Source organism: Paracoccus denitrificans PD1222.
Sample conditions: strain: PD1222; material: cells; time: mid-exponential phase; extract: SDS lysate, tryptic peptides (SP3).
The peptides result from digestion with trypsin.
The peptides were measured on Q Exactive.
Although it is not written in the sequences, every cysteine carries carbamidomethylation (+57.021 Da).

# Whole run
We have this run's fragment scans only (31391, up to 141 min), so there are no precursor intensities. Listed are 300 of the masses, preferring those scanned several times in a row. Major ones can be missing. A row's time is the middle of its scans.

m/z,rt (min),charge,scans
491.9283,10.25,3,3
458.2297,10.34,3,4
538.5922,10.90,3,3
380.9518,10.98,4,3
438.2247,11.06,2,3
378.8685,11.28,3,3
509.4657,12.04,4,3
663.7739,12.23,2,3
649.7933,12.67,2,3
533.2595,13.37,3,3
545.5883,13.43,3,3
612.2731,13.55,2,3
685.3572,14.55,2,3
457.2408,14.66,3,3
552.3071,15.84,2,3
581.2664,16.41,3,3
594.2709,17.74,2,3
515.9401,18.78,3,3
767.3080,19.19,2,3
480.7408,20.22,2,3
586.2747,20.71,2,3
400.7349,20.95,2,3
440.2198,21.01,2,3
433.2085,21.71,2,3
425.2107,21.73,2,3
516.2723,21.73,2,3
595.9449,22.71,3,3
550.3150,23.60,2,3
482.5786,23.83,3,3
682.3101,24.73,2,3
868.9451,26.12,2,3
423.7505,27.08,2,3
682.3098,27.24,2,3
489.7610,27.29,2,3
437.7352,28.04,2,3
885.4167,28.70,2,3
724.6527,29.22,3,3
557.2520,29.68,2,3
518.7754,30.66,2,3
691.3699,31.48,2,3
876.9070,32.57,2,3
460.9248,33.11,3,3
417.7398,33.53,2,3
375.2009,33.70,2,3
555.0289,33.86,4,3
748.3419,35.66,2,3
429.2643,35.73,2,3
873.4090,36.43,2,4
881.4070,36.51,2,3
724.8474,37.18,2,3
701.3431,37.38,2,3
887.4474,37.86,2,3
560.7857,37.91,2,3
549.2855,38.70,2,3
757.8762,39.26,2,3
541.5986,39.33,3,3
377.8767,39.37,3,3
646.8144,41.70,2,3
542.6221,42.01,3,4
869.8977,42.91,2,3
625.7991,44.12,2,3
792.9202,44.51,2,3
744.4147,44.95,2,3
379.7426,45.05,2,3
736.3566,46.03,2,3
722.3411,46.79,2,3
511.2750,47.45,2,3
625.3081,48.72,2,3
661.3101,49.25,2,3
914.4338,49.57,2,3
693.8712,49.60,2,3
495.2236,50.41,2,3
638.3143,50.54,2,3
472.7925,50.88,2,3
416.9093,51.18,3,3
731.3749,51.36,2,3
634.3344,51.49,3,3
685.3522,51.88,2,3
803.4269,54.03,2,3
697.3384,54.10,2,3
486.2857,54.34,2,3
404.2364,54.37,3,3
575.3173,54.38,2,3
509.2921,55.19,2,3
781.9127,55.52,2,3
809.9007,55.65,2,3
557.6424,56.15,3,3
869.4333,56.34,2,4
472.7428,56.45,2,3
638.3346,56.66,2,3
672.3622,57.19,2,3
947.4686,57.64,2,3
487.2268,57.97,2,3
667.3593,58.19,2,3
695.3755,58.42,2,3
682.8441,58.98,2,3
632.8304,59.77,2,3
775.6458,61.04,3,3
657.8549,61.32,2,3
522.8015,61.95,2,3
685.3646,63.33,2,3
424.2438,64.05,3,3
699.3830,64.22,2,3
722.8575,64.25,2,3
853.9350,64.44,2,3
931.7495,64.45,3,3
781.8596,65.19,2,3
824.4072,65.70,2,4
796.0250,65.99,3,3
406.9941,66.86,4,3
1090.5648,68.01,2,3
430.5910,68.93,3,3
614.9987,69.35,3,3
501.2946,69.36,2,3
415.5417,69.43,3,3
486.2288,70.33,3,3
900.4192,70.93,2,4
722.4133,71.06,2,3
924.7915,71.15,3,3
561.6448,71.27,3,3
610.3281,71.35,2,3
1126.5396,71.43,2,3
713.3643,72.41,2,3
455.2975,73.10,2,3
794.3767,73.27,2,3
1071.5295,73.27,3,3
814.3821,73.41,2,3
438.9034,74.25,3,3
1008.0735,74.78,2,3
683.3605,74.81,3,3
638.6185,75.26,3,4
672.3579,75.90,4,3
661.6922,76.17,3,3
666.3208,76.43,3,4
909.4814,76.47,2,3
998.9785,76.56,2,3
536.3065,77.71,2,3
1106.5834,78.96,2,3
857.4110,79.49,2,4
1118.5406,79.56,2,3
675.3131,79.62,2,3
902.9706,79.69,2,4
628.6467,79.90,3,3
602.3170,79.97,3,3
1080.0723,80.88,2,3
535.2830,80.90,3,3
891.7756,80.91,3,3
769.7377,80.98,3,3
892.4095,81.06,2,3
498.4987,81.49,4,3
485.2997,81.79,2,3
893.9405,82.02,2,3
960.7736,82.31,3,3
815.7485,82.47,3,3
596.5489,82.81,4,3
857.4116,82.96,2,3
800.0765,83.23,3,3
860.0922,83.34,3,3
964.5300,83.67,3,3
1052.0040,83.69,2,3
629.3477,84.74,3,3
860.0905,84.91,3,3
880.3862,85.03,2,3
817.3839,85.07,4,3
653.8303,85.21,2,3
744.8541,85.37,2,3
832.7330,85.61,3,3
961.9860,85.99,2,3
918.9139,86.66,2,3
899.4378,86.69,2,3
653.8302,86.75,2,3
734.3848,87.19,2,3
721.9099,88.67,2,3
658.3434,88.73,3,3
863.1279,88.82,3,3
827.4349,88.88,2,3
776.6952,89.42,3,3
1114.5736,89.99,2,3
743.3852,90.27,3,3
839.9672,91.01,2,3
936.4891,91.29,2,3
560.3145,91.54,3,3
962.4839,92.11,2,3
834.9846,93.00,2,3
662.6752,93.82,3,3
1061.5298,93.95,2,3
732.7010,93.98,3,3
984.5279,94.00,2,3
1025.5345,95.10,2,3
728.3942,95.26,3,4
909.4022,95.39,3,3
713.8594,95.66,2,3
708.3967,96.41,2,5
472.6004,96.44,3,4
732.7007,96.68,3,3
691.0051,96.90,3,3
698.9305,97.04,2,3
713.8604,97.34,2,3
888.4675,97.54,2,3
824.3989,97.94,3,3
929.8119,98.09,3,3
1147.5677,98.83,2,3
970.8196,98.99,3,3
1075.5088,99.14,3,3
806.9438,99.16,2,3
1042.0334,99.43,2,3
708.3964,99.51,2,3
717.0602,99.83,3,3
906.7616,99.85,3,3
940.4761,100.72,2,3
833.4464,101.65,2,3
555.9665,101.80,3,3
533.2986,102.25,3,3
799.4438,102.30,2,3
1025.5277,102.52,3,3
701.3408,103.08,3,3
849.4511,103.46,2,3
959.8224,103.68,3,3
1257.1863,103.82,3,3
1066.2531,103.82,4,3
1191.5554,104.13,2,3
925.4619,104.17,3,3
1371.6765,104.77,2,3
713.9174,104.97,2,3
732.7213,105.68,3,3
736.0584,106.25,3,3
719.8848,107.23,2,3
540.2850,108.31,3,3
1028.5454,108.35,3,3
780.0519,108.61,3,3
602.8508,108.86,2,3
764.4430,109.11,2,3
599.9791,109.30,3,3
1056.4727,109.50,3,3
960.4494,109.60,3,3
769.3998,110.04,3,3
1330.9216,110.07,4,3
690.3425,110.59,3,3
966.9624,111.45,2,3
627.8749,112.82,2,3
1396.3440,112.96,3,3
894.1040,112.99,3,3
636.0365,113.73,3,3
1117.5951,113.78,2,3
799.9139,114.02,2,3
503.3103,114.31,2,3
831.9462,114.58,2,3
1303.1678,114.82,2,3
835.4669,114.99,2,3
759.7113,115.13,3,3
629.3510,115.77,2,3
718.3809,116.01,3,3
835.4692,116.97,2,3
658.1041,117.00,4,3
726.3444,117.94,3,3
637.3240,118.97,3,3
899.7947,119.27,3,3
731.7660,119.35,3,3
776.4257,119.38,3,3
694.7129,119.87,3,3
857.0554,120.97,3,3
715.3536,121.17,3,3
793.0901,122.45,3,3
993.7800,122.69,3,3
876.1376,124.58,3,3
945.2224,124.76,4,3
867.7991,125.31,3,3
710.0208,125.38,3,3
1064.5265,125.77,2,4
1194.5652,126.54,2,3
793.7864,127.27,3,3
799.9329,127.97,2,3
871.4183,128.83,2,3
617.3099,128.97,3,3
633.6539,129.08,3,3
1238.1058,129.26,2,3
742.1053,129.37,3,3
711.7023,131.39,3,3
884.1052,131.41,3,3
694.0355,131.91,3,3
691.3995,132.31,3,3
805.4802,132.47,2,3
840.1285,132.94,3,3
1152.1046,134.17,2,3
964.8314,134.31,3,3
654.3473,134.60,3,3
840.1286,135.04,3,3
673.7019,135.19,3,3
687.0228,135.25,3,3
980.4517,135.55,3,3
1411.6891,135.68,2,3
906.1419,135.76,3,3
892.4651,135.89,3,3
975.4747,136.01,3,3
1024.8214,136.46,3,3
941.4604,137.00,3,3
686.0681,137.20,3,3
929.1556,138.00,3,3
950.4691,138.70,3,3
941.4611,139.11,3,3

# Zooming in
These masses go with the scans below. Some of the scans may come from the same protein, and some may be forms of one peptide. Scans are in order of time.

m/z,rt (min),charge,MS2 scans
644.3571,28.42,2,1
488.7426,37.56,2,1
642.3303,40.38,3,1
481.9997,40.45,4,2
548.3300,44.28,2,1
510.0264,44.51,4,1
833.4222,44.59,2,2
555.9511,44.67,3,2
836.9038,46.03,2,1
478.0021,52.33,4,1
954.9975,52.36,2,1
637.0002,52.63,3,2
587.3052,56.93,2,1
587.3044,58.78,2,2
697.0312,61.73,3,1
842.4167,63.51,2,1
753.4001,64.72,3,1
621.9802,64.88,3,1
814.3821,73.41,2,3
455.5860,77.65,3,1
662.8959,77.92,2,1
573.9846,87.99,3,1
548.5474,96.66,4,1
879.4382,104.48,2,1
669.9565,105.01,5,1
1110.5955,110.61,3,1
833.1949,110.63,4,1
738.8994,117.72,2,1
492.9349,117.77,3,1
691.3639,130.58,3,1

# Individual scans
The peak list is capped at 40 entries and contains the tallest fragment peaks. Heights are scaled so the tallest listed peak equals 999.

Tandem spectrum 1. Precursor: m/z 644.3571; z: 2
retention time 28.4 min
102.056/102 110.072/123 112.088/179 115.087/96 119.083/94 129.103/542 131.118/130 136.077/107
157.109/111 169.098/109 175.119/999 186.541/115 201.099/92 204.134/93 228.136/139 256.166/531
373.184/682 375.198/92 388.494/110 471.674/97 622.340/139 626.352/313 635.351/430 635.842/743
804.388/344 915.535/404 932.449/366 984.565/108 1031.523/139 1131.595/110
Peak annotations:
y1 +R: 175.119
y3 +AE: 375.198
y9: 915.535
y11 +TD: 1131.595
b3 +RTD: 373.184
b10: 984.565
y1-H2O: 157.109
p-H2O 2+: 635.351
p-NH3 2+: 635.842
internal GVA: 228.136
imm(E): 102.056
imm(R-NH3): 112.088
Putative IDs:
1) RTDAVLTGVAER, 90%

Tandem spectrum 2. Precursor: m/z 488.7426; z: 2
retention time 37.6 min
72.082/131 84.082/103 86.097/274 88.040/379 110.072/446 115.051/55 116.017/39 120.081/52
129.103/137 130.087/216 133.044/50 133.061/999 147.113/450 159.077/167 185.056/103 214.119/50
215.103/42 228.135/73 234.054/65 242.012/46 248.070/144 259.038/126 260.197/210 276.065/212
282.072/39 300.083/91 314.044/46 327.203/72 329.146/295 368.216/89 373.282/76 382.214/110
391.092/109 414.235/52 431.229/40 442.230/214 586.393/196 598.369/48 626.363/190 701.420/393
Peak annotations:
y1 +K: 147.113
y2 +I: 260.197
y3 +L: 373.282
y5 +VN: 586.393
y6 +D: 701.420
y7 2+ +C: 431.229
b2 +DC: 276.065
b3 +D: 391.092
y1-H2O: 129.103
y1-NH3: 130.087
a1: 88.040
a2: 248.070
internal VN: 214.119
internal DV: 215.103
internal NL: 228.135
internal VNL: 327.203
internal DVN: 329.146
internal DVNL: 442.230
imm(V): 72.082
imm(K-NH3): 84.082
imm(L/I): 86.097
imm(C(cam)): 133.044
Putative IDs:
1) DCDVNLIK, 99%

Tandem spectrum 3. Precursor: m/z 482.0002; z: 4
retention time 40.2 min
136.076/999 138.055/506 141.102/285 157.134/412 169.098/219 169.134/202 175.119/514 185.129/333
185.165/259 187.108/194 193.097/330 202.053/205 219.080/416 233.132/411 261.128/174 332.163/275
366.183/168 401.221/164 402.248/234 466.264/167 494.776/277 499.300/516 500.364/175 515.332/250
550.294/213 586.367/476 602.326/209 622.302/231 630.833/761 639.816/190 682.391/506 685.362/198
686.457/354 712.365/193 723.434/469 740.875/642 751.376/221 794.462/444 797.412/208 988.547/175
Peak annotations:
y1 +R: 175.119
y3 +NL: 402.248
y4 +L: 515.332
y5 +A: 586.367
y6 +H: 723.434
y7 +A: 794.462
y8 2+ +H: 466.264
y9 +G: 988.547
y9 2+: 494.776
y11 2+ +SQ: 602.326
y12 2+ +G: 630.833
y13 2+ +Y: 712.365
y14 2+ +G: 740.875
y15 2+ +L: 797.412
b2 +IA: 185.129
b3 +M[+15.9949]: 332.163
y10-NH3 2+: 550.294
a2: 157.134
internal AM[+15.9949]: 219.080
internal M[+15.9949]L-CO: 233.132
internal M[+15.9949]L: 261.128
imm(Y): 136.076
Putative IDs:
1) IAM[+15.9949]LGYGSQGHAHALNLR, 99%

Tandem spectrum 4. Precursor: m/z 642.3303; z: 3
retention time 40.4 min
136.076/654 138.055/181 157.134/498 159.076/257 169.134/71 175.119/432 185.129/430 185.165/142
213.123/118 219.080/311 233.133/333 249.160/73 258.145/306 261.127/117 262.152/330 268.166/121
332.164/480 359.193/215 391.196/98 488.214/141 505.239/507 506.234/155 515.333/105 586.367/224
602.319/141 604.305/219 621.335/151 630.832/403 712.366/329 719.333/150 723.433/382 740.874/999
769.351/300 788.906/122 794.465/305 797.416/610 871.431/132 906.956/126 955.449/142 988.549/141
Same neutral mass as scan 3, in a different charge state and at about the same time. The peaks in common include scan 3's y6, y7, y9, y11 2+, y12 2+, y13 2+, y14 2+ and y15 2+.
Peak annotations:
y1 +R: 175.119
y4 +LNL: 515.333
y5 +A: 586.367
y6 +H: 723.433
y7 +A: 794.465
y9 +GH: 988.549
y11 2+ +SQ: 602.319
y12 2+ +G: 630.832
y13 2+ +Y: 712.366
y14 2+ +G: 740.874
y15 2+ +L: 797.416
b2 +IA: 185.129
b3 +M[+15.9949]: 332.164
y15-NH3 2+: 788.906
b3-CH4SO: 268.166
a2: 157.134
internal AM[+15.9949]: 219.080
internal M[+15.9949]L-CO: 233.133
internal M[+15.9949]L: 261.127
internal LGYG: 391.196
imm(Y): 136.076
Putative IDs:
1) IAM[+15.9949]LGYGSQGHAHALNLR, 99%

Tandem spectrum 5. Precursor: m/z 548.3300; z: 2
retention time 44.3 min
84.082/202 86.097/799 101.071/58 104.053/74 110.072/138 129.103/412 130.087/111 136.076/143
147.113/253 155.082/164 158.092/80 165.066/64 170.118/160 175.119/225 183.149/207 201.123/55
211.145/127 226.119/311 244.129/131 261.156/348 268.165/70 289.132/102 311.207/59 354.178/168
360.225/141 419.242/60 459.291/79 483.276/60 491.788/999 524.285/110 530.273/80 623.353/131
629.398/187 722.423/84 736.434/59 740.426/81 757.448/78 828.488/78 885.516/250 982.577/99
Peak annotations:
y1 +K: 147.113
y2 +N: 261.156
y3 +V: 360.225
y4 +V: 459.291
y6 +GL: 629.398
y7 +Q: 757.448
y8 +A: 828.488
y9 +G: 885.516
y10 +P: 982.577
y10 2+: 491.788
b2 +LP: 211.145
b3 +G: 268.165
b6 +AQG: 524.285
b8 +LV: 736.434
y1-H2O: 129.103
y1-NH3: 130.087
y2-NH3: 244.129
y7-NH3: 740.426
y10-NH3 2+: 483.276
a2: 183.149
internal PG: 155.082
internal PGA: 226.119
internal PGAQ: 354.178
imm(K-NH3): 84.082
imm(L/I): 86.097
imm(Q): 101.071
Putative IDs:
1) LPGAQGLVVNK, 99%

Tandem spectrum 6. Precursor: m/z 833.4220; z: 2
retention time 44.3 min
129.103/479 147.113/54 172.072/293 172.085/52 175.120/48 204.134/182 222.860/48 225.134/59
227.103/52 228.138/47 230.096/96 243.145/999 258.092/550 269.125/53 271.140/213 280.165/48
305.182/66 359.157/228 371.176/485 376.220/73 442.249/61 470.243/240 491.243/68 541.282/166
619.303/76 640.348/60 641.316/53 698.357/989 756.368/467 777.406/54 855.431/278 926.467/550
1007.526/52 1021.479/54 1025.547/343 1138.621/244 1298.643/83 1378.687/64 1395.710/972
Peak annotations:
y1 +K: 147.113
y2 +G: 204.134
y3 +T: 305.182
y4 +A: 376.220
y5 +D: 491.243
y6 +Q: 619.303
y7 +H: 756.368
y8 +V: 855.431
y9 +A: 926.467
y10 +V: 1025.547
y11 +L: 1138.621
y12 +C: 1298.643
y13 +P: 1395.710
y13 2+: 698.357
b3 +GGG: 172.072
b4 +V: 271.140
b7 +PCL: 641.316
y1-H2O: 129.103
y10-H2O: 1007.526
y13-NH3: 1378.687
a4: 243.145
internal PC-CO: 230.096
internal PC: 258.092
internal PCL: 371.176
internal VPCL: 470.243
internal PCLVA: 541.282
internal PCLVAV: 640.348
Putative IDs:
1) GGGVPCLVAVHQDATGK, 99%

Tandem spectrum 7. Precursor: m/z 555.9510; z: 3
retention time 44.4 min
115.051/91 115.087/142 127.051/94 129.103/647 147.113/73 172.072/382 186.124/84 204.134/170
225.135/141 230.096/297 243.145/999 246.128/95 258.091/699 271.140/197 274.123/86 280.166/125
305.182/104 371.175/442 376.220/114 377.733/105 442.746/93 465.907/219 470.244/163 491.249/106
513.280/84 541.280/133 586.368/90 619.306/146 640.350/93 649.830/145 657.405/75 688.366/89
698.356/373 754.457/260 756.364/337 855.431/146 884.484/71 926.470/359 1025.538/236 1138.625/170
Same neutral mass as scan 6, in a different charge state and at about the same time. The peaks in common include scan 6's y5, y6, y7, y8, y9, y10, y11 and y13 2+.
Peak annotations:
y1 +K: 147.113
y2 +G: 204.134
y3 +T: 305.182
y4 +A: 376.220
y5 +D: 491.249
y5 2+: 246.128
y6 +Q: 619.306
y7 +H: 756.364
y8 +V: 855.431
y9 +A: 926.470
y10 +V: 1025.538
y11 +L: 1138.625
y12 2+ +C: 649.830
y13 2+ +P: 698.356
b2 +GG: 115.051
b3 +G: 172.072
b4 +V: 271.140
y1-H2O: 129.103
y2-H2O: 186.124
a4: 243.145
internal PCL: 371.175
internal VPCL: 470.244
internal PCLVA: 541.280
internal PCLVAV: 640.350
Putative IDs:
1) GGGVPCLVAVHQDATGK, 99%

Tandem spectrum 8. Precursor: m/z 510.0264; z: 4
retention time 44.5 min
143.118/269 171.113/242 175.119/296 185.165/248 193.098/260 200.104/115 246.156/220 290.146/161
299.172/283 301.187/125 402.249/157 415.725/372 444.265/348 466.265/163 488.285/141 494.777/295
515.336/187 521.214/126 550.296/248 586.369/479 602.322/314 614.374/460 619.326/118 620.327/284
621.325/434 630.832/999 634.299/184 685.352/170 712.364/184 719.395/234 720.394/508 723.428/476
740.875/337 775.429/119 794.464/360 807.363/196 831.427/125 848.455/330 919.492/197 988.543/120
Compared with scan 3, the neutral mass is about 112.10 Da heavier. Shared peaks include scan 3's y7, y8 2+, y9, y9 2+, y11 2+, y12 2+, y13 2+ and y14 2+. Moved by the same mass: that scan's b3 to 444.265 (b4 here).
Peak annotations:
y1 +R: 175.119
y3 +NL: 402.249
y4 +L: 515.336
y5 +A: 586.369
y6 +H: 723.428
y7 +A: 794.464
y8 2+ +H: 466.265
y9 +G: 988.543
y9 2+: 494.777
y11 2+ +SQ: 602.322
y12 2+ +G: 630.832
y13 2+ +Y: 712.364
y14 2+ +G: 740.875
b4: 444.265
b6 +LG: 614.374
y10-NH3 2+: 550.296
b6-NH3 2+: 299.172
internal LG-CO: 143.118
internal LG: 171.113
Putative IDs:
1) KIAMLGYGSQGHAHALNLR, 99%

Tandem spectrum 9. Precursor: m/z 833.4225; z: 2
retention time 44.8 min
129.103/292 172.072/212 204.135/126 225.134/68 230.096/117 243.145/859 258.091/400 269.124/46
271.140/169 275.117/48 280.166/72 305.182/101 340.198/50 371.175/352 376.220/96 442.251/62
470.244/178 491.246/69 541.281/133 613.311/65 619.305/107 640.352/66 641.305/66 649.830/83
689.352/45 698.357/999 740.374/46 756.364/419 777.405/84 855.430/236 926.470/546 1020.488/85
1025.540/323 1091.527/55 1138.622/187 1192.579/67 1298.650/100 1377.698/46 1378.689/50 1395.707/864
The same neutral mass as scan 7, at another charge and at about the same time. The peaks in common include that scan's y6, y7, y8, y9, y10, y11, y12 2+ and y13 2+.
Peak annotations:
y2 +GK: 204.135
y3 +T: 305.182
y4 +A: 376.220
y5 +D: 491.246
y6 +Q: 619.305
y7 +H: 756.364
y8 +V: 855.430
y9 +A: 926.470
y10 +V: 1025.540
y11 +L: 1138.622
y12 +C: 1298.650
y12 2+: 649.830
y13 +P: 1395.707
y13 2+: 698.357
b3 +GGG: 172.072
b4 +V: 271.140
b7 +PCL: 641.305
b8 +V: 740.374
y1-H2O: 129.103
y13-H2O: 1377.698
y13-NH3: 1378.689
y13-H2O 2+: 689.352
a4: 243.145
a7: 613.311
internal PC-CO: 230.096
internal PC: 258.091
internal PCL: 371.175
internal VPCL: 470.244
internal PCLVA: 541.281
internal PCLVAV: 640.352
Putative IDs:
1) GGGVPCLVAVHQDATGK, 99%

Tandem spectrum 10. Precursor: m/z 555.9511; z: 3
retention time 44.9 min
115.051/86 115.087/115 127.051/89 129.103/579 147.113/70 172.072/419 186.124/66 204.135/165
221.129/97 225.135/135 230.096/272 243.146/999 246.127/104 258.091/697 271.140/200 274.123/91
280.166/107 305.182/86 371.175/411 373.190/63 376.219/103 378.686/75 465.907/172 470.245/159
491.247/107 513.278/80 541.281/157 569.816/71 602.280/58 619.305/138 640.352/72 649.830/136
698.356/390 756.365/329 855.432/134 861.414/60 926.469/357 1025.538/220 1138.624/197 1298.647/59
The same precursor as scan 7. The peaks in common include scan 7's y6, y7, y8, y9, y10, y11, y12 2+ and y13 2+.
Peak annotations:
y1 +K: 147.113
y2 +G: 204.135
y3 +T: 305.182
y4 +A: 376.219
y5 +D: 491.247
y5 2+: 246.127
y6 +Q: 619.305
y7 +H: 756.365
y7 2+: 378.686
y8 +V: 855.432
y9 +A: 926.469
y10 +V: 1025.538
y10 2+: 513.278
y11 +L: 1138.624
y11 2+: 569.816
y12 +C: 1298.647
y12 2+: 649.830
y13 2+ +P: 698.356
b2 +GG: 115.051
b3 +G: 172.072
b4 +V: 271.140
y1-H2O: 129.103
y2-H2O: 186.124
y6-NH3: 602.280
a4: 243.146
internal PC-CO: 230.096
internal PC: 258.091
internal CL: 274.123
internal PCL: 371.175
internal CLV: 373.190
internal VPCL: 470.245
internal PCLVA: 541.281
internal PCLVAV: 640.352
Putative IDs:
1) GGGVPCLVAVHQDATGK, 99%

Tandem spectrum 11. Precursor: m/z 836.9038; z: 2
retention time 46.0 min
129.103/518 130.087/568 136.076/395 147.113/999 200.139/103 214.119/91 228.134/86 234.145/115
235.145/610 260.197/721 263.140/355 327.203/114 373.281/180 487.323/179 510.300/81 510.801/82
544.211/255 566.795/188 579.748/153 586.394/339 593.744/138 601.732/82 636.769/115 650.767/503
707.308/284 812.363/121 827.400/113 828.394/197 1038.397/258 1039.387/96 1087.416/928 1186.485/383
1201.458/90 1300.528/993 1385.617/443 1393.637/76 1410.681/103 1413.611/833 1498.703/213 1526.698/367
Compared with scan 2, the neutral mass is about 696.32 Da heavier. The peaks in common include that scan's y1, y2, y3 and y5. Shifted by that mass: scan 2's b3 to 1087.416 (b8 here).
Peak annotations:
y1 +K: 147.113
y2 +I: 260.197
y3 +L: 373.281
y4 +N: 487.323
y5 +V: 586.394
y9 2+: 566.795
y11 +YD: 1410.681
b2 +VY: 263.140
b6: 812.363
b8 +CD: 1087.416
b8 2+: 544.211
b9 +V: 1186.485
b9 2+: 593.744
b10 +N: 1300.528
b10 2+: 650.767
b11 +L: 1413.611
b11 2+: 707.308
b12 +I: 1526.698
y1-H2O: 129.103
y1-NH3: 130.087
y11-NH3: 1393.637
a2: 235.145
a11: 1385.617
a12: 1498.703
p-NH3 2+: 828.394
internal NL-CO: 200.139
internal VN: 214.119
internal NL: 228.134
internal VNL: 327.203
imm(Y): 136.076
Putative IDs:
1) VYYDRDCDVNLIK, 99%

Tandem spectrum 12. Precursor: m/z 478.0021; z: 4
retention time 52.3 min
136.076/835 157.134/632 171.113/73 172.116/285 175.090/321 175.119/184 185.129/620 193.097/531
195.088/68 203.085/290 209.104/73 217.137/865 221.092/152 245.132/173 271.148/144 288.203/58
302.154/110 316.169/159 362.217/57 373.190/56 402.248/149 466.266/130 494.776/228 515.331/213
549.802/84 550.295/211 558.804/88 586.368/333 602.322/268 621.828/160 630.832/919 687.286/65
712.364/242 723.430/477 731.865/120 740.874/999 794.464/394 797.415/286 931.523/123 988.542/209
Compared with scan 4, this peptide measures about 15.99 Da lighter. Recurring here: that scan's y6, y7, y9, y11 2+, y12 2+, y13 2+, y14 2+ and y15 2+. Moved by the same mass: that scan's b3 to 316.169.
Peak annotations:
y1 +R: 175.119
y2 +L: 288.203
y3 +N: 402.248
y4 +L: 515.331
y5 +A: 586.368
y6 +H: 723.430
y6 2+: 362.217
y7 +A: 794.464
y8 +H: 931.523
y8 2+: 466.266
y9 +G: 988.542
y9 2+: 494.776
y10 2+ +Q: 558.804
y11 2+ +S: 602.322
y12 2+ +G: 630.832
y13 2+ +Y: 712.364
y14 2+ +G: 740.874
y15 2+ +L: 797.415
b2 +IA: 185.129
b3 +M: 316.169
y10-NH3 2+: 550.295
y12-H2O 2+: 621.828
y14-H2O 2+: 731.865
a2: 157.134
internal LG: 171.113
internal AM-CO: 175.090
internal GY-CO: 193.097
internal GH: 195.088
internal AM: 203.085
internal HA: 209.104
internal ML-CO: 217.137
internal GY: 221.092
internal ML: 245.132
internal MLG: 302.154
internal AMLG: 373.190
imm(Y): 136.076
Putative IDs:
1) IAMLGYGSQGHAHALNLR, 99%

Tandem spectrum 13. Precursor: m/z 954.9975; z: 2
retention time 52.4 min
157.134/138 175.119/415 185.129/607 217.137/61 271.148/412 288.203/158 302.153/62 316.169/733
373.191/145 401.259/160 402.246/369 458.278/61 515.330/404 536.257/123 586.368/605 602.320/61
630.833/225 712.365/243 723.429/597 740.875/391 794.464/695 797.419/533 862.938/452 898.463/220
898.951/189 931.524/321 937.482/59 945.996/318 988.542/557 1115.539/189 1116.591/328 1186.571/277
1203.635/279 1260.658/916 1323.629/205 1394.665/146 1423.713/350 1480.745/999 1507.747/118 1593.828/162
Same neutral mass as scan 12, at another charge and at about the same time. Recurring here: that scan's y7, y8, y9, y11 2+, y12 2+, y13 2+, y14 2+ and y15 2+.
Peak annotations:
y1 +R: 175.119
y2 +L: 288.203
y3 +N: 402.246
y4 +L: 515.330
y5 +A: 586.368
y6 +H: 723.429
y7 +A: 794.464
y8 +H: 931.524
y9 +G: 988.542
y11 +SQ: 1203.635
y11 2+: 602.320
y12 +G: 1260.658
y12 2+: 630.833
y13 +Y: 1423.713
y13 2+: 712.365
y14 +G: 1480.745
y14 2+: 740.875
y15 +L: 1593.828
y15 2+: 797.419
y16 2+ +M: 862.938
y17 2+ +A: 898.463
b2 +IA: 185.129
b3 +M: 316.169
b11: 1115.539
b12 +A: 1186.571
b13 +H: 1323.629
b14 +A: 1394.665
b15 +L: 1507.747
a2: 157.134
p-H2O 2+: 945.996
internal MLG: 302.153
internal AMLG: 373.191
Putative IDs:
1) IAMLGYGSQGHAHALNLR, 99%

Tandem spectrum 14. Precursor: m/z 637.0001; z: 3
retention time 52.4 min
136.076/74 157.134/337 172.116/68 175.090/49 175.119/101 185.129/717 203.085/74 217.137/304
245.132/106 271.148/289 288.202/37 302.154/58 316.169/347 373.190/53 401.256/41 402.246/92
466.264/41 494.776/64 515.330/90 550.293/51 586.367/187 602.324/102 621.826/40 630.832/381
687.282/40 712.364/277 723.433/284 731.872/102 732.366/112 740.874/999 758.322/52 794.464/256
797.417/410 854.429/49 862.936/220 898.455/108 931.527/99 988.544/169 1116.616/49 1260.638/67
The same neutral mass as scan 12, in a different charge state and at about the same time. Shared peaks include that scan's y8 2+, y9, y9 2+, y11 2+, y12 2+, y13 2+, y14 2+ and y15 2+.
Peak annotations:
y1 +R: 175.119
y2 +L: 288.202
y3 +N: 402.246
y4 +L: 515.330
y5 +A: 586.367
y6 +H: 723.433
y7 +A: 794.464
y8 +H: 931.527
y8 2+: 466.264
y9 +G: 988.544
y9 2+: 494.776
y11 2+ +SQ: 602.324
y12 2+ +G: 630.832
y13 2+ +Y: 712.364
y14 2+ +G: 740.874
y15 2+ +L: 797.417
y16 2+ +M: 862.936
y17 2+ +A: 898.455
b2 +IA: 185.129
b3 +M: 316.169
y10-NH3 2+: 550.293
y12-H2O 2+: 621.826
y14-H2O 2+: 731.872
y14-NH3 2+: 732.366
y16-NH3 2+: 854.429
a2: 157.134
internal AM-CO: 175.090
internal AM: 203.085
internal ML-CO: 217.137
internal ML: 245.132
internal MLG: 302.154
internal AMLG: 373.190
imm(Y): 136.076
Putative IDs:
1) IAMLGYGSQGHAHALNLR, 99%

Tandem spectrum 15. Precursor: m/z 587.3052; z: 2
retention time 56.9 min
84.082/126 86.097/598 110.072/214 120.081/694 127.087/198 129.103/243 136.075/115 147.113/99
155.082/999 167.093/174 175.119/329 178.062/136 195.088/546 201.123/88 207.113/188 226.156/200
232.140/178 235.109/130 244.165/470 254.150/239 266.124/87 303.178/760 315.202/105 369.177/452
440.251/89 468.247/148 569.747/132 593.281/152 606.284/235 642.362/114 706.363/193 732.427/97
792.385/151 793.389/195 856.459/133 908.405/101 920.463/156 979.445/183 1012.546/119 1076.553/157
Peak annotations:
y1 +K: 147.113
y2 +P: 244.165
y3 +A: 315.202
y5 +MM[+15.9949]: 593.281
y6 +I: 706.363
y8 +DV: 920.463
y10 +GV: 1076.553
b2 +PG: 155.082
b3 +V: 254.150
b4 +D: 369.177
b5 +V: 468.247
y1-H2O: 129.103
y6-CH4SO: 642.362
y8-CH4SO: 856.459
y10-CH4SO: 1012.546
a2: 127.087
a3: 226.156
a5: 440.251
imm(K-NH3): 84.082
imm(L/I): 86.097
Putative IDs:
1) PGVDVIMM[+15.9949]APK, 55%
2) PGVDVIM[+15.9949]MAPK, 45%
Same sequence; the site is what is uncertain.

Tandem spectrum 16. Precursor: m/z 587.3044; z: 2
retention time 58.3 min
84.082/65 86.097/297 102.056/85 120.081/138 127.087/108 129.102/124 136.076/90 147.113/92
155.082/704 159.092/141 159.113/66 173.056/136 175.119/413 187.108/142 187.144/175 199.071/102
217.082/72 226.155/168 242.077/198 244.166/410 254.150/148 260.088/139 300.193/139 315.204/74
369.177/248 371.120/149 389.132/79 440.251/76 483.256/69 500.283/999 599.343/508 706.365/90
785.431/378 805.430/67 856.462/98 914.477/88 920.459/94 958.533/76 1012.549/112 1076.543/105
Peak annotations:
y1 +K: 147.113
y2 +P: 244.166
y3 +A: 315.204
y6 +IM[+15.9949]M: 706.365
y7 +V: 805.430
y8 +D: 920.459
y10 +GV: 1076.543
b2 +PG: 155.082
b3 +V: 254.150
b4 +D: 369.177
y1-H2O: 129.102
y8-CH4SO: 856.462
y10-CH4SO: 1012.549
a2: 127.087
a3: 226.155
imm(K-NH3): 84.082
imm(L/I): 86.097
Putative IDs:
1) PGVDVIM[+15.9949]MAPK, 60%
2) PGVDVIMM[+15.9949]APK, 40%
Same sequence; the site is what is uncertain.

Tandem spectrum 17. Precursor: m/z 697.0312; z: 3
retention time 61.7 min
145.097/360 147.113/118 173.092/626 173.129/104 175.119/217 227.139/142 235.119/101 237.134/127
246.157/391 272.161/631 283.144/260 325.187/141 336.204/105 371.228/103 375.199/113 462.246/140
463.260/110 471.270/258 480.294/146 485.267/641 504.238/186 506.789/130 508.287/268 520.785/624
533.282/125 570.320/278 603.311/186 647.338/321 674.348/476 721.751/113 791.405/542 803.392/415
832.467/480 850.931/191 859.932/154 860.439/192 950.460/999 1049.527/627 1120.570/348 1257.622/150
Peak annotations:
y1 +R: 175.119
y2 +A: 246.157
y3 +E: 375.199
y4 +E: 504.238
y5 +V: 603.311
y6 +A: 674.348
y7 +E: 803.392
y8 +F: 950.460
y9 +V: 1049.527
y10 +A: 1120.570
y11 +H: 1257.622
y14 2+ +PVQ: 791.405
y15 2+ +H: 859.932
b2 +TA: 173.092
b3 +V: 272.161
b4 +V: 371.228
b5 +H: 508.287
b8 +PVQ: 832.467
b9 2+ +H: 485.267
b10 2+ +A: 520.785
b11 2+ +V: 570.320
y15-H2O 2+: 850.931
a2: 145.097
a5: 480.294
internal HP: 235.119
internal VH: 237.134
internal PVQ: 325.187
internal VVH: 336.204
internal HPVQ: 462.246
internal PVQHA: 533.282
y15 2+ isotope: 860.439
Putative IDs:
1) TAVVHPVQHAVFEAVEEAR, 99%

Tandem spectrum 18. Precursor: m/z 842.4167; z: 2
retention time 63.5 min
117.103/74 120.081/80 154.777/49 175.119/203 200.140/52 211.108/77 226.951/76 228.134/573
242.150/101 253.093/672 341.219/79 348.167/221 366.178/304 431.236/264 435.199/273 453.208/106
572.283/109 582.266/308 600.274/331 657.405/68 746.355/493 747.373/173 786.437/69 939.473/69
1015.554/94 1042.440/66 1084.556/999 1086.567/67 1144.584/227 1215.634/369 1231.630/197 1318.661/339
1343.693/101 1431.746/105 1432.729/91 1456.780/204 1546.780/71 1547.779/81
Peak annotations:
y1 +R: 175.119
y7: 746.355
y10 +PLQ: 1084.556
y11 +F: 1231.630
y12 +S: 1318.661
y13 +I: 1431.746
y14 +D: 1546.780
b2 +HD: 253.093
b3 +I: 366.178
b4 +S: 453.208
b5 +F: 600.274
b3-H2O: 348.167
b4-H2O: 435.199
b5-H2O: 582.266
a5: 572.283
internal LQ: 242.150
imm(F): 120.081
y14 isotope: 1547.779
Putative IDs:
1) HDISFPLQPGVTGCR, 99%
Another precursor seems to contribute: VQLQAETQELIQQR/2 at m/z 842.45, with b2 228.134, b3 341.219, y3 431.236, y5 657.405, y8 1015.554, y10 1215.634, y11 1343.693, y12 1456.780

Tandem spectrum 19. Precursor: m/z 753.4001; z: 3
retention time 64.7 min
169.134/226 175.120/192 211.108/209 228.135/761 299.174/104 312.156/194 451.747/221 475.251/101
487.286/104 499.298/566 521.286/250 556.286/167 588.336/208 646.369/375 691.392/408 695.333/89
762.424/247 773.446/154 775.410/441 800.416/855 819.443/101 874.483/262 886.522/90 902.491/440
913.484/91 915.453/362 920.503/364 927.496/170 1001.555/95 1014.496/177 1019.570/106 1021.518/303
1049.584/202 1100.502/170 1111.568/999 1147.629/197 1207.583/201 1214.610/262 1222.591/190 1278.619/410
Peak annotations:
y4: 475.251
y5 +L: 588.336
y7 +PD: 800.416
y8 +D: 915.453
y9 +V: 1014.496
y10 +P: 1111.568
y10 2+: 556.286
b6: 521.286
b8 +GL: 691.392
b9 +A: 762.424
b10 +G: 819.443
b11 +T: 920.503
b12 +V: 1019.570
b13 +Q: 1147.629
y11-NH3: 1222.591
y15-H2O 2+: 775.410
b11-H2O: 902.491
b11-H2O 2+: 451.747
b12-H2O: 1001.555
internal VQ: 228.135
internal AGIG: 299.174
internal PVD: 312.156
Putative IDs:
1) AAHAGIGLAGTVQPVDPDLAQEK, 99%

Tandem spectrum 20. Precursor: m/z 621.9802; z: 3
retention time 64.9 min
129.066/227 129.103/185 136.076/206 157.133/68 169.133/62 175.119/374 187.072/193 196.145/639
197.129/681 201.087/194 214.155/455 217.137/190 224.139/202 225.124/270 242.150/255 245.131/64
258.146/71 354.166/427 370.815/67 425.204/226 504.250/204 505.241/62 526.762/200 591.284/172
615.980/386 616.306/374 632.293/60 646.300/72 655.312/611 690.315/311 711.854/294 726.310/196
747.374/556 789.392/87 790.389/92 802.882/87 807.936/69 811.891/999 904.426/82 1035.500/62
Peak annotations:
y1 +R: 175.119
y5: 726.310
y8 2+ +LGR: 526.762
y9 2+ +E: 591.284
y10 2+ +Q: 655.312
y11 2+ +I: 711.854
y12 2+ +A: 747.374
y13 2+ +E: 811.891
b2 +QI: 242.150
y8-NH3: 1035.500
y10-H2O 2+: 646.300
y13-H2O 2+: 802.882
b2-H2O: 224.139
b2-NH3: 225.124
b3-NH3: 354.166
b4-NH3: 425.204
a2: 214.155
p-H2O 3+: 615.980
p-NH3 3+: 616.306
internal EA: 201.087
imm(Y): 136.076
Putative IDs:
1) QIEAIQELGRPYCMR, 99%

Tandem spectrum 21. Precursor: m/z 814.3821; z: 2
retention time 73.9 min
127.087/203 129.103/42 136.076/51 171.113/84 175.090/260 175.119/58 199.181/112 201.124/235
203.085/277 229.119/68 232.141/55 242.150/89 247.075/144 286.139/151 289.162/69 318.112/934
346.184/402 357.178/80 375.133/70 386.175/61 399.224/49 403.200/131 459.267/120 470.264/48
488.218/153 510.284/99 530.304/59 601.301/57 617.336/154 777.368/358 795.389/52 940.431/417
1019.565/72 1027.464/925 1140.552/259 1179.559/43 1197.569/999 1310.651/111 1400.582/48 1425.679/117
Peak annotations:
y1 +R: 175.119
y2 +G: 232.141
y3 +G: 289.162
y4 +G: 346.184
y5 +I: 459.267
y6 +A: 530.304
y7 +S: 617.336
y8 +C: 777.368
y9 +Y: 940.431
y10 +S: 1027.464
y11 +L: 1140.552
y12 +G: 1197.569
y13 +I: 1310.651
y14 +D: 1425.679
b2 +AM: 203.085
b3 +D: 318.112
b5 +IG: 488.218
b6 +L: 601.301
y12-H2O: 1179.559
a2: 175.090
internal IG: 171.113
internal LS: 201.124
internal DI: 229.119
internal AIG: 242.150
internal MD: 247.075
internal DIG: 286.139
internal DIGL: 399.224
imm(Y): 136.076
Putative IDs:
1) AMDIGLSYCSAIGGGR, 99%

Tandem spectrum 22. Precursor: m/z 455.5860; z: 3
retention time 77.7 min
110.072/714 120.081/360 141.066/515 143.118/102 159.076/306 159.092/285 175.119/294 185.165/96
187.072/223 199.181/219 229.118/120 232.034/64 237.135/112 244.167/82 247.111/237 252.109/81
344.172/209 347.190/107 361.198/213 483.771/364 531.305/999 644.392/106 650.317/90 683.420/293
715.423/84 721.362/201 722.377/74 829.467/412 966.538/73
Peak annotations:
y1 +R: 175.119
y2 +W: 361.198
y4 +GL: 531.305
y5 +I: 644.392
y6 +A: 715.423
y7 +N: 829.467
y8 +H: 966.538
y8 2+: 483.771
b2 +AD: 187.072
b6: 650.317
b7 +A: 721.362
y2-NH3: 344.172
a2: 159.076
internal DI: 229.118
internal VH: 237.135
internal HN: 252.109
imm(H): 110.072
imm(W): 159.092
Putative IDs:
1) ADIVHNAIGLWR, 99%

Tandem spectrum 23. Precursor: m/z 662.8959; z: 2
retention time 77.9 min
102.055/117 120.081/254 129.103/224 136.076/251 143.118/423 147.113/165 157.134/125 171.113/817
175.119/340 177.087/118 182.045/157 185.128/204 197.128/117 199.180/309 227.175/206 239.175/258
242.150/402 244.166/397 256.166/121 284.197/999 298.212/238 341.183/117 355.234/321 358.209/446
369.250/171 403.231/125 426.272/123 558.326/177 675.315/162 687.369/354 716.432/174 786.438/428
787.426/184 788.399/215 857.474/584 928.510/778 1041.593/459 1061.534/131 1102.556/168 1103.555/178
Peak annotations:
y1 +K: 147.113
y2 +P: 244.166
y3 +N: 358.209
y5 +TV: 558.326
y6 +E: 687.369
y7 +V: 786.438
y8 +A: 857.474
y9 +A: 928.510
y10 +L: 1041.593
b2 +VA: 171.113
b3 +I: 284.197
y1-H2O: 129.103
y3-NH3: 341.183
a2: 143.118
internal AI-CO: 157.134
internal AI: 185.128
internal IL-CO: 199.180
internal IL: 227.175
internal AAV: 242.150
internal LAA: 256.166
internal AIL: 298.212
internal LAAV: 355.234
internal AILA: 369.250
imm(E): 102.055
Putative IDs:
1) VAILAAVETVNPK, 99%

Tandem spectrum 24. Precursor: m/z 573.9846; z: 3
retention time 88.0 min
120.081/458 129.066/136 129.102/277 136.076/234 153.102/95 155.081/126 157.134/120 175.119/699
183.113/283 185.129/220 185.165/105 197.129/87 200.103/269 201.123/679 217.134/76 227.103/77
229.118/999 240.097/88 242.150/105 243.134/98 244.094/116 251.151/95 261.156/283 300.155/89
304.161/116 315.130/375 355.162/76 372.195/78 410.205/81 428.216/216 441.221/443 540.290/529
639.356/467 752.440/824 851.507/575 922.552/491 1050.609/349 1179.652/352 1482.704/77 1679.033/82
Peak annotations:
y1 +R: 175.119
y2 +E: 304.161
y3 +H: 441.221
y4 +V: 540.290
y5 +V: 639.356
y6 +L: 752.440
y7 +V: 851.507
y8 +A: 922.552
y9 +Q: 1050.609
y10 +E: 1179.652
b2 +LD: 229.118
b3 +A: 300.155
b5 +GA: 428.216
b5-H2O: 410.205
a2: 201.123
internal AG: 129.066
internal AL-CO: 157.134
internal AL: 185.129
internal QA: 200.103
internal GAL: 242.150
internal LE: 243.134
internal DAG: 244.094
internal DAGA: 315.130
Putative IDs:
1) LDAGALEQAVLVVHER, 99%

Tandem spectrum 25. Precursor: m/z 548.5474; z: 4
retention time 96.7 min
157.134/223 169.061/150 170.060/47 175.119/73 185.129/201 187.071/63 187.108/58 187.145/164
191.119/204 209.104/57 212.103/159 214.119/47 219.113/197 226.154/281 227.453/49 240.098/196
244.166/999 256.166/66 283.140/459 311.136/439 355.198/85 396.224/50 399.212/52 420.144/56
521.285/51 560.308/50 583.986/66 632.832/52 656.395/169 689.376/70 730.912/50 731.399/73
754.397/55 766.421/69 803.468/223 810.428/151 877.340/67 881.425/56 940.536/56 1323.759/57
Peak annotations:
y2 +PK: 244.166
y3 2+ +E: 187.108
y6 +GLI: 656.395
y7 +F: 803.468
y8 +H: 940.536
y12: 1323.759
y13 2+ +H: 730.912
y14 2+ +A: 766.421
y15 3+ +F: 560.308
y16 3+ +A: 583.986
b2 +EG: 187.071
y2-H2O: 226.154
y3-H2O: 355.198
b2-H2O: 169.061
b3-H2O: 240.098
b4-H2O: 311.136
internal AI-CO: 157.134
internal AI: 185.129
internal AF-CO: 191.119
internal AH: 209.104
internal NV: 214.119
internal AF: 219.113
internal AAI: 256.166
Putative IDs:
1) EGAAIAFAHGLNVHFGLIEPK, 99%

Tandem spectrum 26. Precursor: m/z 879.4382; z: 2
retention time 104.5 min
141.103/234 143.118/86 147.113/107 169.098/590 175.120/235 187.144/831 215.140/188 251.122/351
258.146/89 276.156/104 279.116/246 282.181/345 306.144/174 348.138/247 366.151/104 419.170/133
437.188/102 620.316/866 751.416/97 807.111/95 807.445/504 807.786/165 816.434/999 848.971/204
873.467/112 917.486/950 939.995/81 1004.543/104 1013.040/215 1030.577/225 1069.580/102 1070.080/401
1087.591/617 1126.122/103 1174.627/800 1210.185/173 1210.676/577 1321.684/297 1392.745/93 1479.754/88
Peak annotations:
y1 +R: 175.120
y5: 620.316
y7 +PV: 816.434
y8 +T: 917.486
y9 +I: 1030.577
y10 +G: 1087.591
y11 +S: 1174.627
y12 +F: 1321.684
y13 +A: 1392.745
y14 +S: 1479.754
b2 +MF: 279.116
b3 +S: 366.151
b4 +A: 437.188
y10-H2O: 1069.580
b3-H2O: 348.138
b4-H2O: 419.170
a2: 251.122
internal IT-CO: 187.144
internal IT: 215.140
internal SGI: 258.146
internal FSA: 306.144
Putative IDs:
1) MFSAFSGITPVPFSNR, 99%

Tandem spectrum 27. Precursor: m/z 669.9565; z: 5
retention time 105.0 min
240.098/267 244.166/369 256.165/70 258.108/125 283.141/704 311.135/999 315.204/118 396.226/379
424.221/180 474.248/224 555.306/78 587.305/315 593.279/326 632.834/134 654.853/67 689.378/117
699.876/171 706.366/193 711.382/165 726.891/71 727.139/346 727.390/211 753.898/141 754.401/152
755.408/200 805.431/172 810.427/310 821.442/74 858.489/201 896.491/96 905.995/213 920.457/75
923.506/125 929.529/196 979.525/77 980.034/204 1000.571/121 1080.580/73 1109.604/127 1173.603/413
Peak annotations:
y2 +PK: 244.166
y3 +A: 315.204
y5 +M[+15.9949]M: 593.279
y6 +I: 706.366
y7 +V: 805.431
y8 +D: 920.457
y11 +PGV: 1173.603
y11 2+: 587.305
y13 2+ +PK: 699.876
y17 2+: 905.995
y18 2+ +F: 979.525
b3 +EGA: 258.108
y11-CH4SO: 1109.604
y11-CH4SO 2+: 555.306
b3-H2O: 240.098
b4-H2O: 311.135
b5-H2O: 424.221
internal AAI: 256.165
Putative IDs:
1) EGAAIAFAHGLNVHFGLIEPKPGVDVIM[+15.9949]MAPK, 50%
2) EGAAIAFAHGLNVHFGLIEPKPGVDVIMM[+15.9949]APK, 40%
Same sequence; the site is what is uncertain.

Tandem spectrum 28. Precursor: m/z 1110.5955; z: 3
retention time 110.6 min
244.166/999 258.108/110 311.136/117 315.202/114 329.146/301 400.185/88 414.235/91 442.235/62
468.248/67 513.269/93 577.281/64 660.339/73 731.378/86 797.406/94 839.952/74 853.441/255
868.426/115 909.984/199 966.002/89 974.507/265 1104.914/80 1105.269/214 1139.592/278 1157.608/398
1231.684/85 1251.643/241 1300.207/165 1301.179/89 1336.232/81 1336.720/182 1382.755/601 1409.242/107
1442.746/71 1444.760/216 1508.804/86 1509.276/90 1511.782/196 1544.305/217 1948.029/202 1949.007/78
Peak annotations:
y2 +PK: 244.166
y3 +A: 315.202
y5 +MM: 577.281
y11: 1157.608
y13 +PK: 1382.755
y14 +E: 1511.782
y23 2+: 1231.684
y24 2+ +H: 1300.207
y26 2+ +FA: 1409.242
y27 2+ +A: 1444.760
b3 +EGA: 258.108
b4 +A: 329.146
b5 +I: 442.235
b6 +A: 513.269
b7 +F: 660.339
b8 +A: 731.378
b9 +H: 868.426
b13: 1251.643
b17 2+: 853.441
b18 2+ +I: 909.984
b19 +E: 1948.029
b19 2+: 974.507
b28 2+: 1442.746
y11-H2O: 1139.592
b4-H2O: 311.136
b19-NH3 2+: 966.002
a5: 414.235
p-NH3 3+: 1104.914
internal PGVDV: 468.248
Putative IDs:
1) EGAAIAFAHGLNVHFGLIEPKPGVDVIMMAPK, 90%

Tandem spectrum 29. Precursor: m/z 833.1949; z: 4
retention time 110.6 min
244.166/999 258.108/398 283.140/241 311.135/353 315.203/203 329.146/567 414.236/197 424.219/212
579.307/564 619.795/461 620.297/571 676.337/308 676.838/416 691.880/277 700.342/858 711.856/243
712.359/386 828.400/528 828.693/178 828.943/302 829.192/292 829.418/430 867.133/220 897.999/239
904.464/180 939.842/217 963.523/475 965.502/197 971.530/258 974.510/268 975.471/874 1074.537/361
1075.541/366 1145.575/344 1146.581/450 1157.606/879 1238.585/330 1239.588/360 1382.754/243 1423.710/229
The same neutral mass as scan 28, at another charge and at about the same time. Recurring here: that scan's b3, b4, b19 2+, y2, y3, y11 and y13.
Peak annotations:
y2 +PK: 244.166
y3 +A: 315.203
y8: 904.464
y11 +PGV: 1157.606
y11 2+: 579.307
y13 +PK: 1382.754
y13 2+: 691.880
y17 2+: 897.999
y18 2+ +F: 971.530
y24 3+: 867.133
y26 3+ +FA: 939.842
y27 3+ +A: 963.523
b3 +EGA: 258.108
b4 +A: 329.146
b19 2+: 974.510
b4-H2O: 311.135
b5-H2O: 424.219
b19-H2O 2+: 965.502
p-H2O 4+: 828.693
p-NH3 4+: 828.943
p-NH3 4+ isotope: 829.192
Putative IDs:
1) EGAAIAFAHGLNVHFGLIEPKPGVDVIMMAPK, 90%
Another precursor seems to contribute: APLNRPDVMDEIAVFQGASYFR/3 at m/z 832.75, with y6 700.342, y7 828.400, y8 975.471, y9 1074.537, y10 1145.575, b11 1238.585

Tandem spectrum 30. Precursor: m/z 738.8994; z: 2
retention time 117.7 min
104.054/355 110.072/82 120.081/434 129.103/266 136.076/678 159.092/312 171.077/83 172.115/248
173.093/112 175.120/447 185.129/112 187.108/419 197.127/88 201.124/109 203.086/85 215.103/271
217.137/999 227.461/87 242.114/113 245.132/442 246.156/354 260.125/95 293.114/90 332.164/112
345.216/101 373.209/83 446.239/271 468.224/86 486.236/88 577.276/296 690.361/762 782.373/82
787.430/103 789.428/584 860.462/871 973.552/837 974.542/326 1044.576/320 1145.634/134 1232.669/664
Peak annotations:
y1 +R: 175.120
y2 +A: 246.156
y4 +AE: 446.239
y5 +M: 577.276
y6 +L: 690.361
y7 +V: 789.428
y8 +A: 860.462
y9 +L: 973.552
y10 +A: 1044.576
y11 +T: 1145.634
y12 +S: 1232.669
b2 +ML: 245.132
b3 +S: 332.164
b8: 787.430
b5-H2O: 486.236
a2: 217.137
internal TA: 173.093
internal AL: 185.129
internal LS: 201.124
internal MA: 203.086
internal STA-H2O: 242.114
internal STA: 260.125
internal LSTA: 373.209
imm(M): 104.054
Putative IDs:
1) MLSTALAVLMAEAR, 99%

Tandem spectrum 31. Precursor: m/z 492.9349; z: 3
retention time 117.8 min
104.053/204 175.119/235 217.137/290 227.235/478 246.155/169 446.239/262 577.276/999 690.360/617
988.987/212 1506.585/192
The same neutral mass as scan 30, in a different charge state and at about the same time. The peaks in common include scan 30's y1, y2, y4, y5 and y6.
Peak annotations:
y1 +R: 175.119
y2 +A: 246.155
y4 +AE: 446.239
y5 +M: 577.276
y6 +L: 690.360
a2: 217.137
imm(M): 104.053
Putative IDs:
1) MLSTALAVLMAEAR, 90%

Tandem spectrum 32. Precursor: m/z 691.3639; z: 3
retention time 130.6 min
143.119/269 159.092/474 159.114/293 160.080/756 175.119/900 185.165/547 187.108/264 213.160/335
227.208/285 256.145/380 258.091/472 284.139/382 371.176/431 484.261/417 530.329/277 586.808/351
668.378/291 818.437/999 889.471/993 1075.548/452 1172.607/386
Peak annotations:
y1 +R: 175.119
y7: 818.437
y8 +A: 889.471
y9 +W: 1075.548
y10 +P: 1172.607
y10 2+: 586.808
internal PW-CO: 256.145
internal PC: 258.091
internal PW: 284.139
internal PCI: 371.176
internal PCIL: 484.261
internal PCILLA: 668.378
imm(W): 159.092
Putative IDs:
1) MTPCILLAPWANSLTLDR, 90%

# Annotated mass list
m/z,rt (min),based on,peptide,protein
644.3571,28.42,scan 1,RTDAVLTGVAER,DUF2478 domain-containing protein (A1B0D6)
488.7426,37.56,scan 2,DCDVNLIK,ilvC
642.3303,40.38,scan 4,IAM[+15.9949]LGYGSQGHAHALNLR,ilvC
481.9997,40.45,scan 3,IAM[+15.9949]LGYGSQGHAHALNLR,ilvC
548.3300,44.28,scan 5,LPGAQGLVVNK,DUF2478 domain-containing protein (A1B0D6)
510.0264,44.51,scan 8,KIAMLGYGSQGHAHALNLR,ilvC
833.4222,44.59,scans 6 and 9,GGGVPCLVAVHQDATGK,ilvC
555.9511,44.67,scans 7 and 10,GGGVPCLVAVHQDATGK,ilvC
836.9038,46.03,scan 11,VYYDRDCDVNLIK,ilvC
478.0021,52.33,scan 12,IAMLGYGSQGHAHALNLR,ilvC
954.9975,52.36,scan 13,IAMLGYGSQGHAHALNLR,ilvC
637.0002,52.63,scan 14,IAMLGYGSQGHAHALNLR,ilvC
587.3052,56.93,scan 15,PGVDVIMM[+15.9949]APK (site uncertain),ilvC
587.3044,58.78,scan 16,PGVDVIM[+15.9949]MAPK (site uncertain),ilvC
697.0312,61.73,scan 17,TAVVHPVQHAVFEAVEEAR,Phosphate butyryltransferase (A1B9S9)
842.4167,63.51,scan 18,HDISFPLQPGVTGCR,DUF2478 domain-containing protein (A1B0D6)
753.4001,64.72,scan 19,AAHAGIGLAGTVQPVDPDLAQEK,DUF2478 domain-containing protein (A1B0D6)
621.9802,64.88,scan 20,QIEAIQELGRPYCMR,Uncharacterized protein (A1AZ64)
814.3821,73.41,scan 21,AMDIGLSYCSAIGGGR,ilvC
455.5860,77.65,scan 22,ADIVHNAIGLWR,Phosphate butyryltransferase (A1B9S9)
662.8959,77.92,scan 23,VAILAAVETVNPK,Phosphate butyryltransferase (A1B9S9)
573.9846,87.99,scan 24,LDAGALEQAVLVVHER,DUF2478 domain-containing protein (A1B0D6)
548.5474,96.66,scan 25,EGAAIAFAHGLNVHFGLIEPK,ilvC
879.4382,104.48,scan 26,MFSAFSGITPVPFSNR,Uncharacterized protein (A1AZ64)
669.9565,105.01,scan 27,EGAAIAFAHGLNVHFGLIEPKPGVDVIM[+15.9949]MAPK (site uncertain),ilvC
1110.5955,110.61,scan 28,EGAAIAFAHGLNVHFGLIEPKPGVDVIMMAPK,ilvC
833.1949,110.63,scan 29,EGAAIAFAHGLNVHFGLIEPKPGVDVIMMAPK,ilvC
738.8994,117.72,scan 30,MLSTALAVLMAEAR,Phosphate butyryltransferase (A1B9S9)
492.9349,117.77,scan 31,MLSTALAVLMAEAR,Phosphate butyryltransferase (A1B9S9)
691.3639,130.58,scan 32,MTPCILLAPWANSLTLDR,Uncharacterized protein (A1AZ64)

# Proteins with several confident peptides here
- Scans 1, 5, 18, 19 and 24: 5 peptides of DUF2478 domain-containing protein (Pden_0869, A1B0D6). These scans cover residues 15-49 and 63-104 of its 173 residues.
- Scans 2, 3, 4, 6, 7, 8, 9, 10, 11, 12, 13, 14, 15, 16, 21, 25, 27, 28 and 29: 9 peptides of Ketol-acid reductoisomerase (NADP(+)) (ilvC, A1B2W3). These scans cover residues 3-15, 18-36, 100-131 and 144-176 of its 340 residues.
- Scans 17, 22, 23, 30 and 31: 4 peptides of Phosphate butyryltransferase (Pden_4209, A1B9S9). These scans cover residues 20-38, 154-165, 175-187 and 289-302 of its 308 residues.
- Scans 20, 26 and 32: 3 peptides of Uncharacterized protein (Pden_0444, A1AZ64). These scans cover residues 33-50, 125-139 and 210-225 of its 358 residues.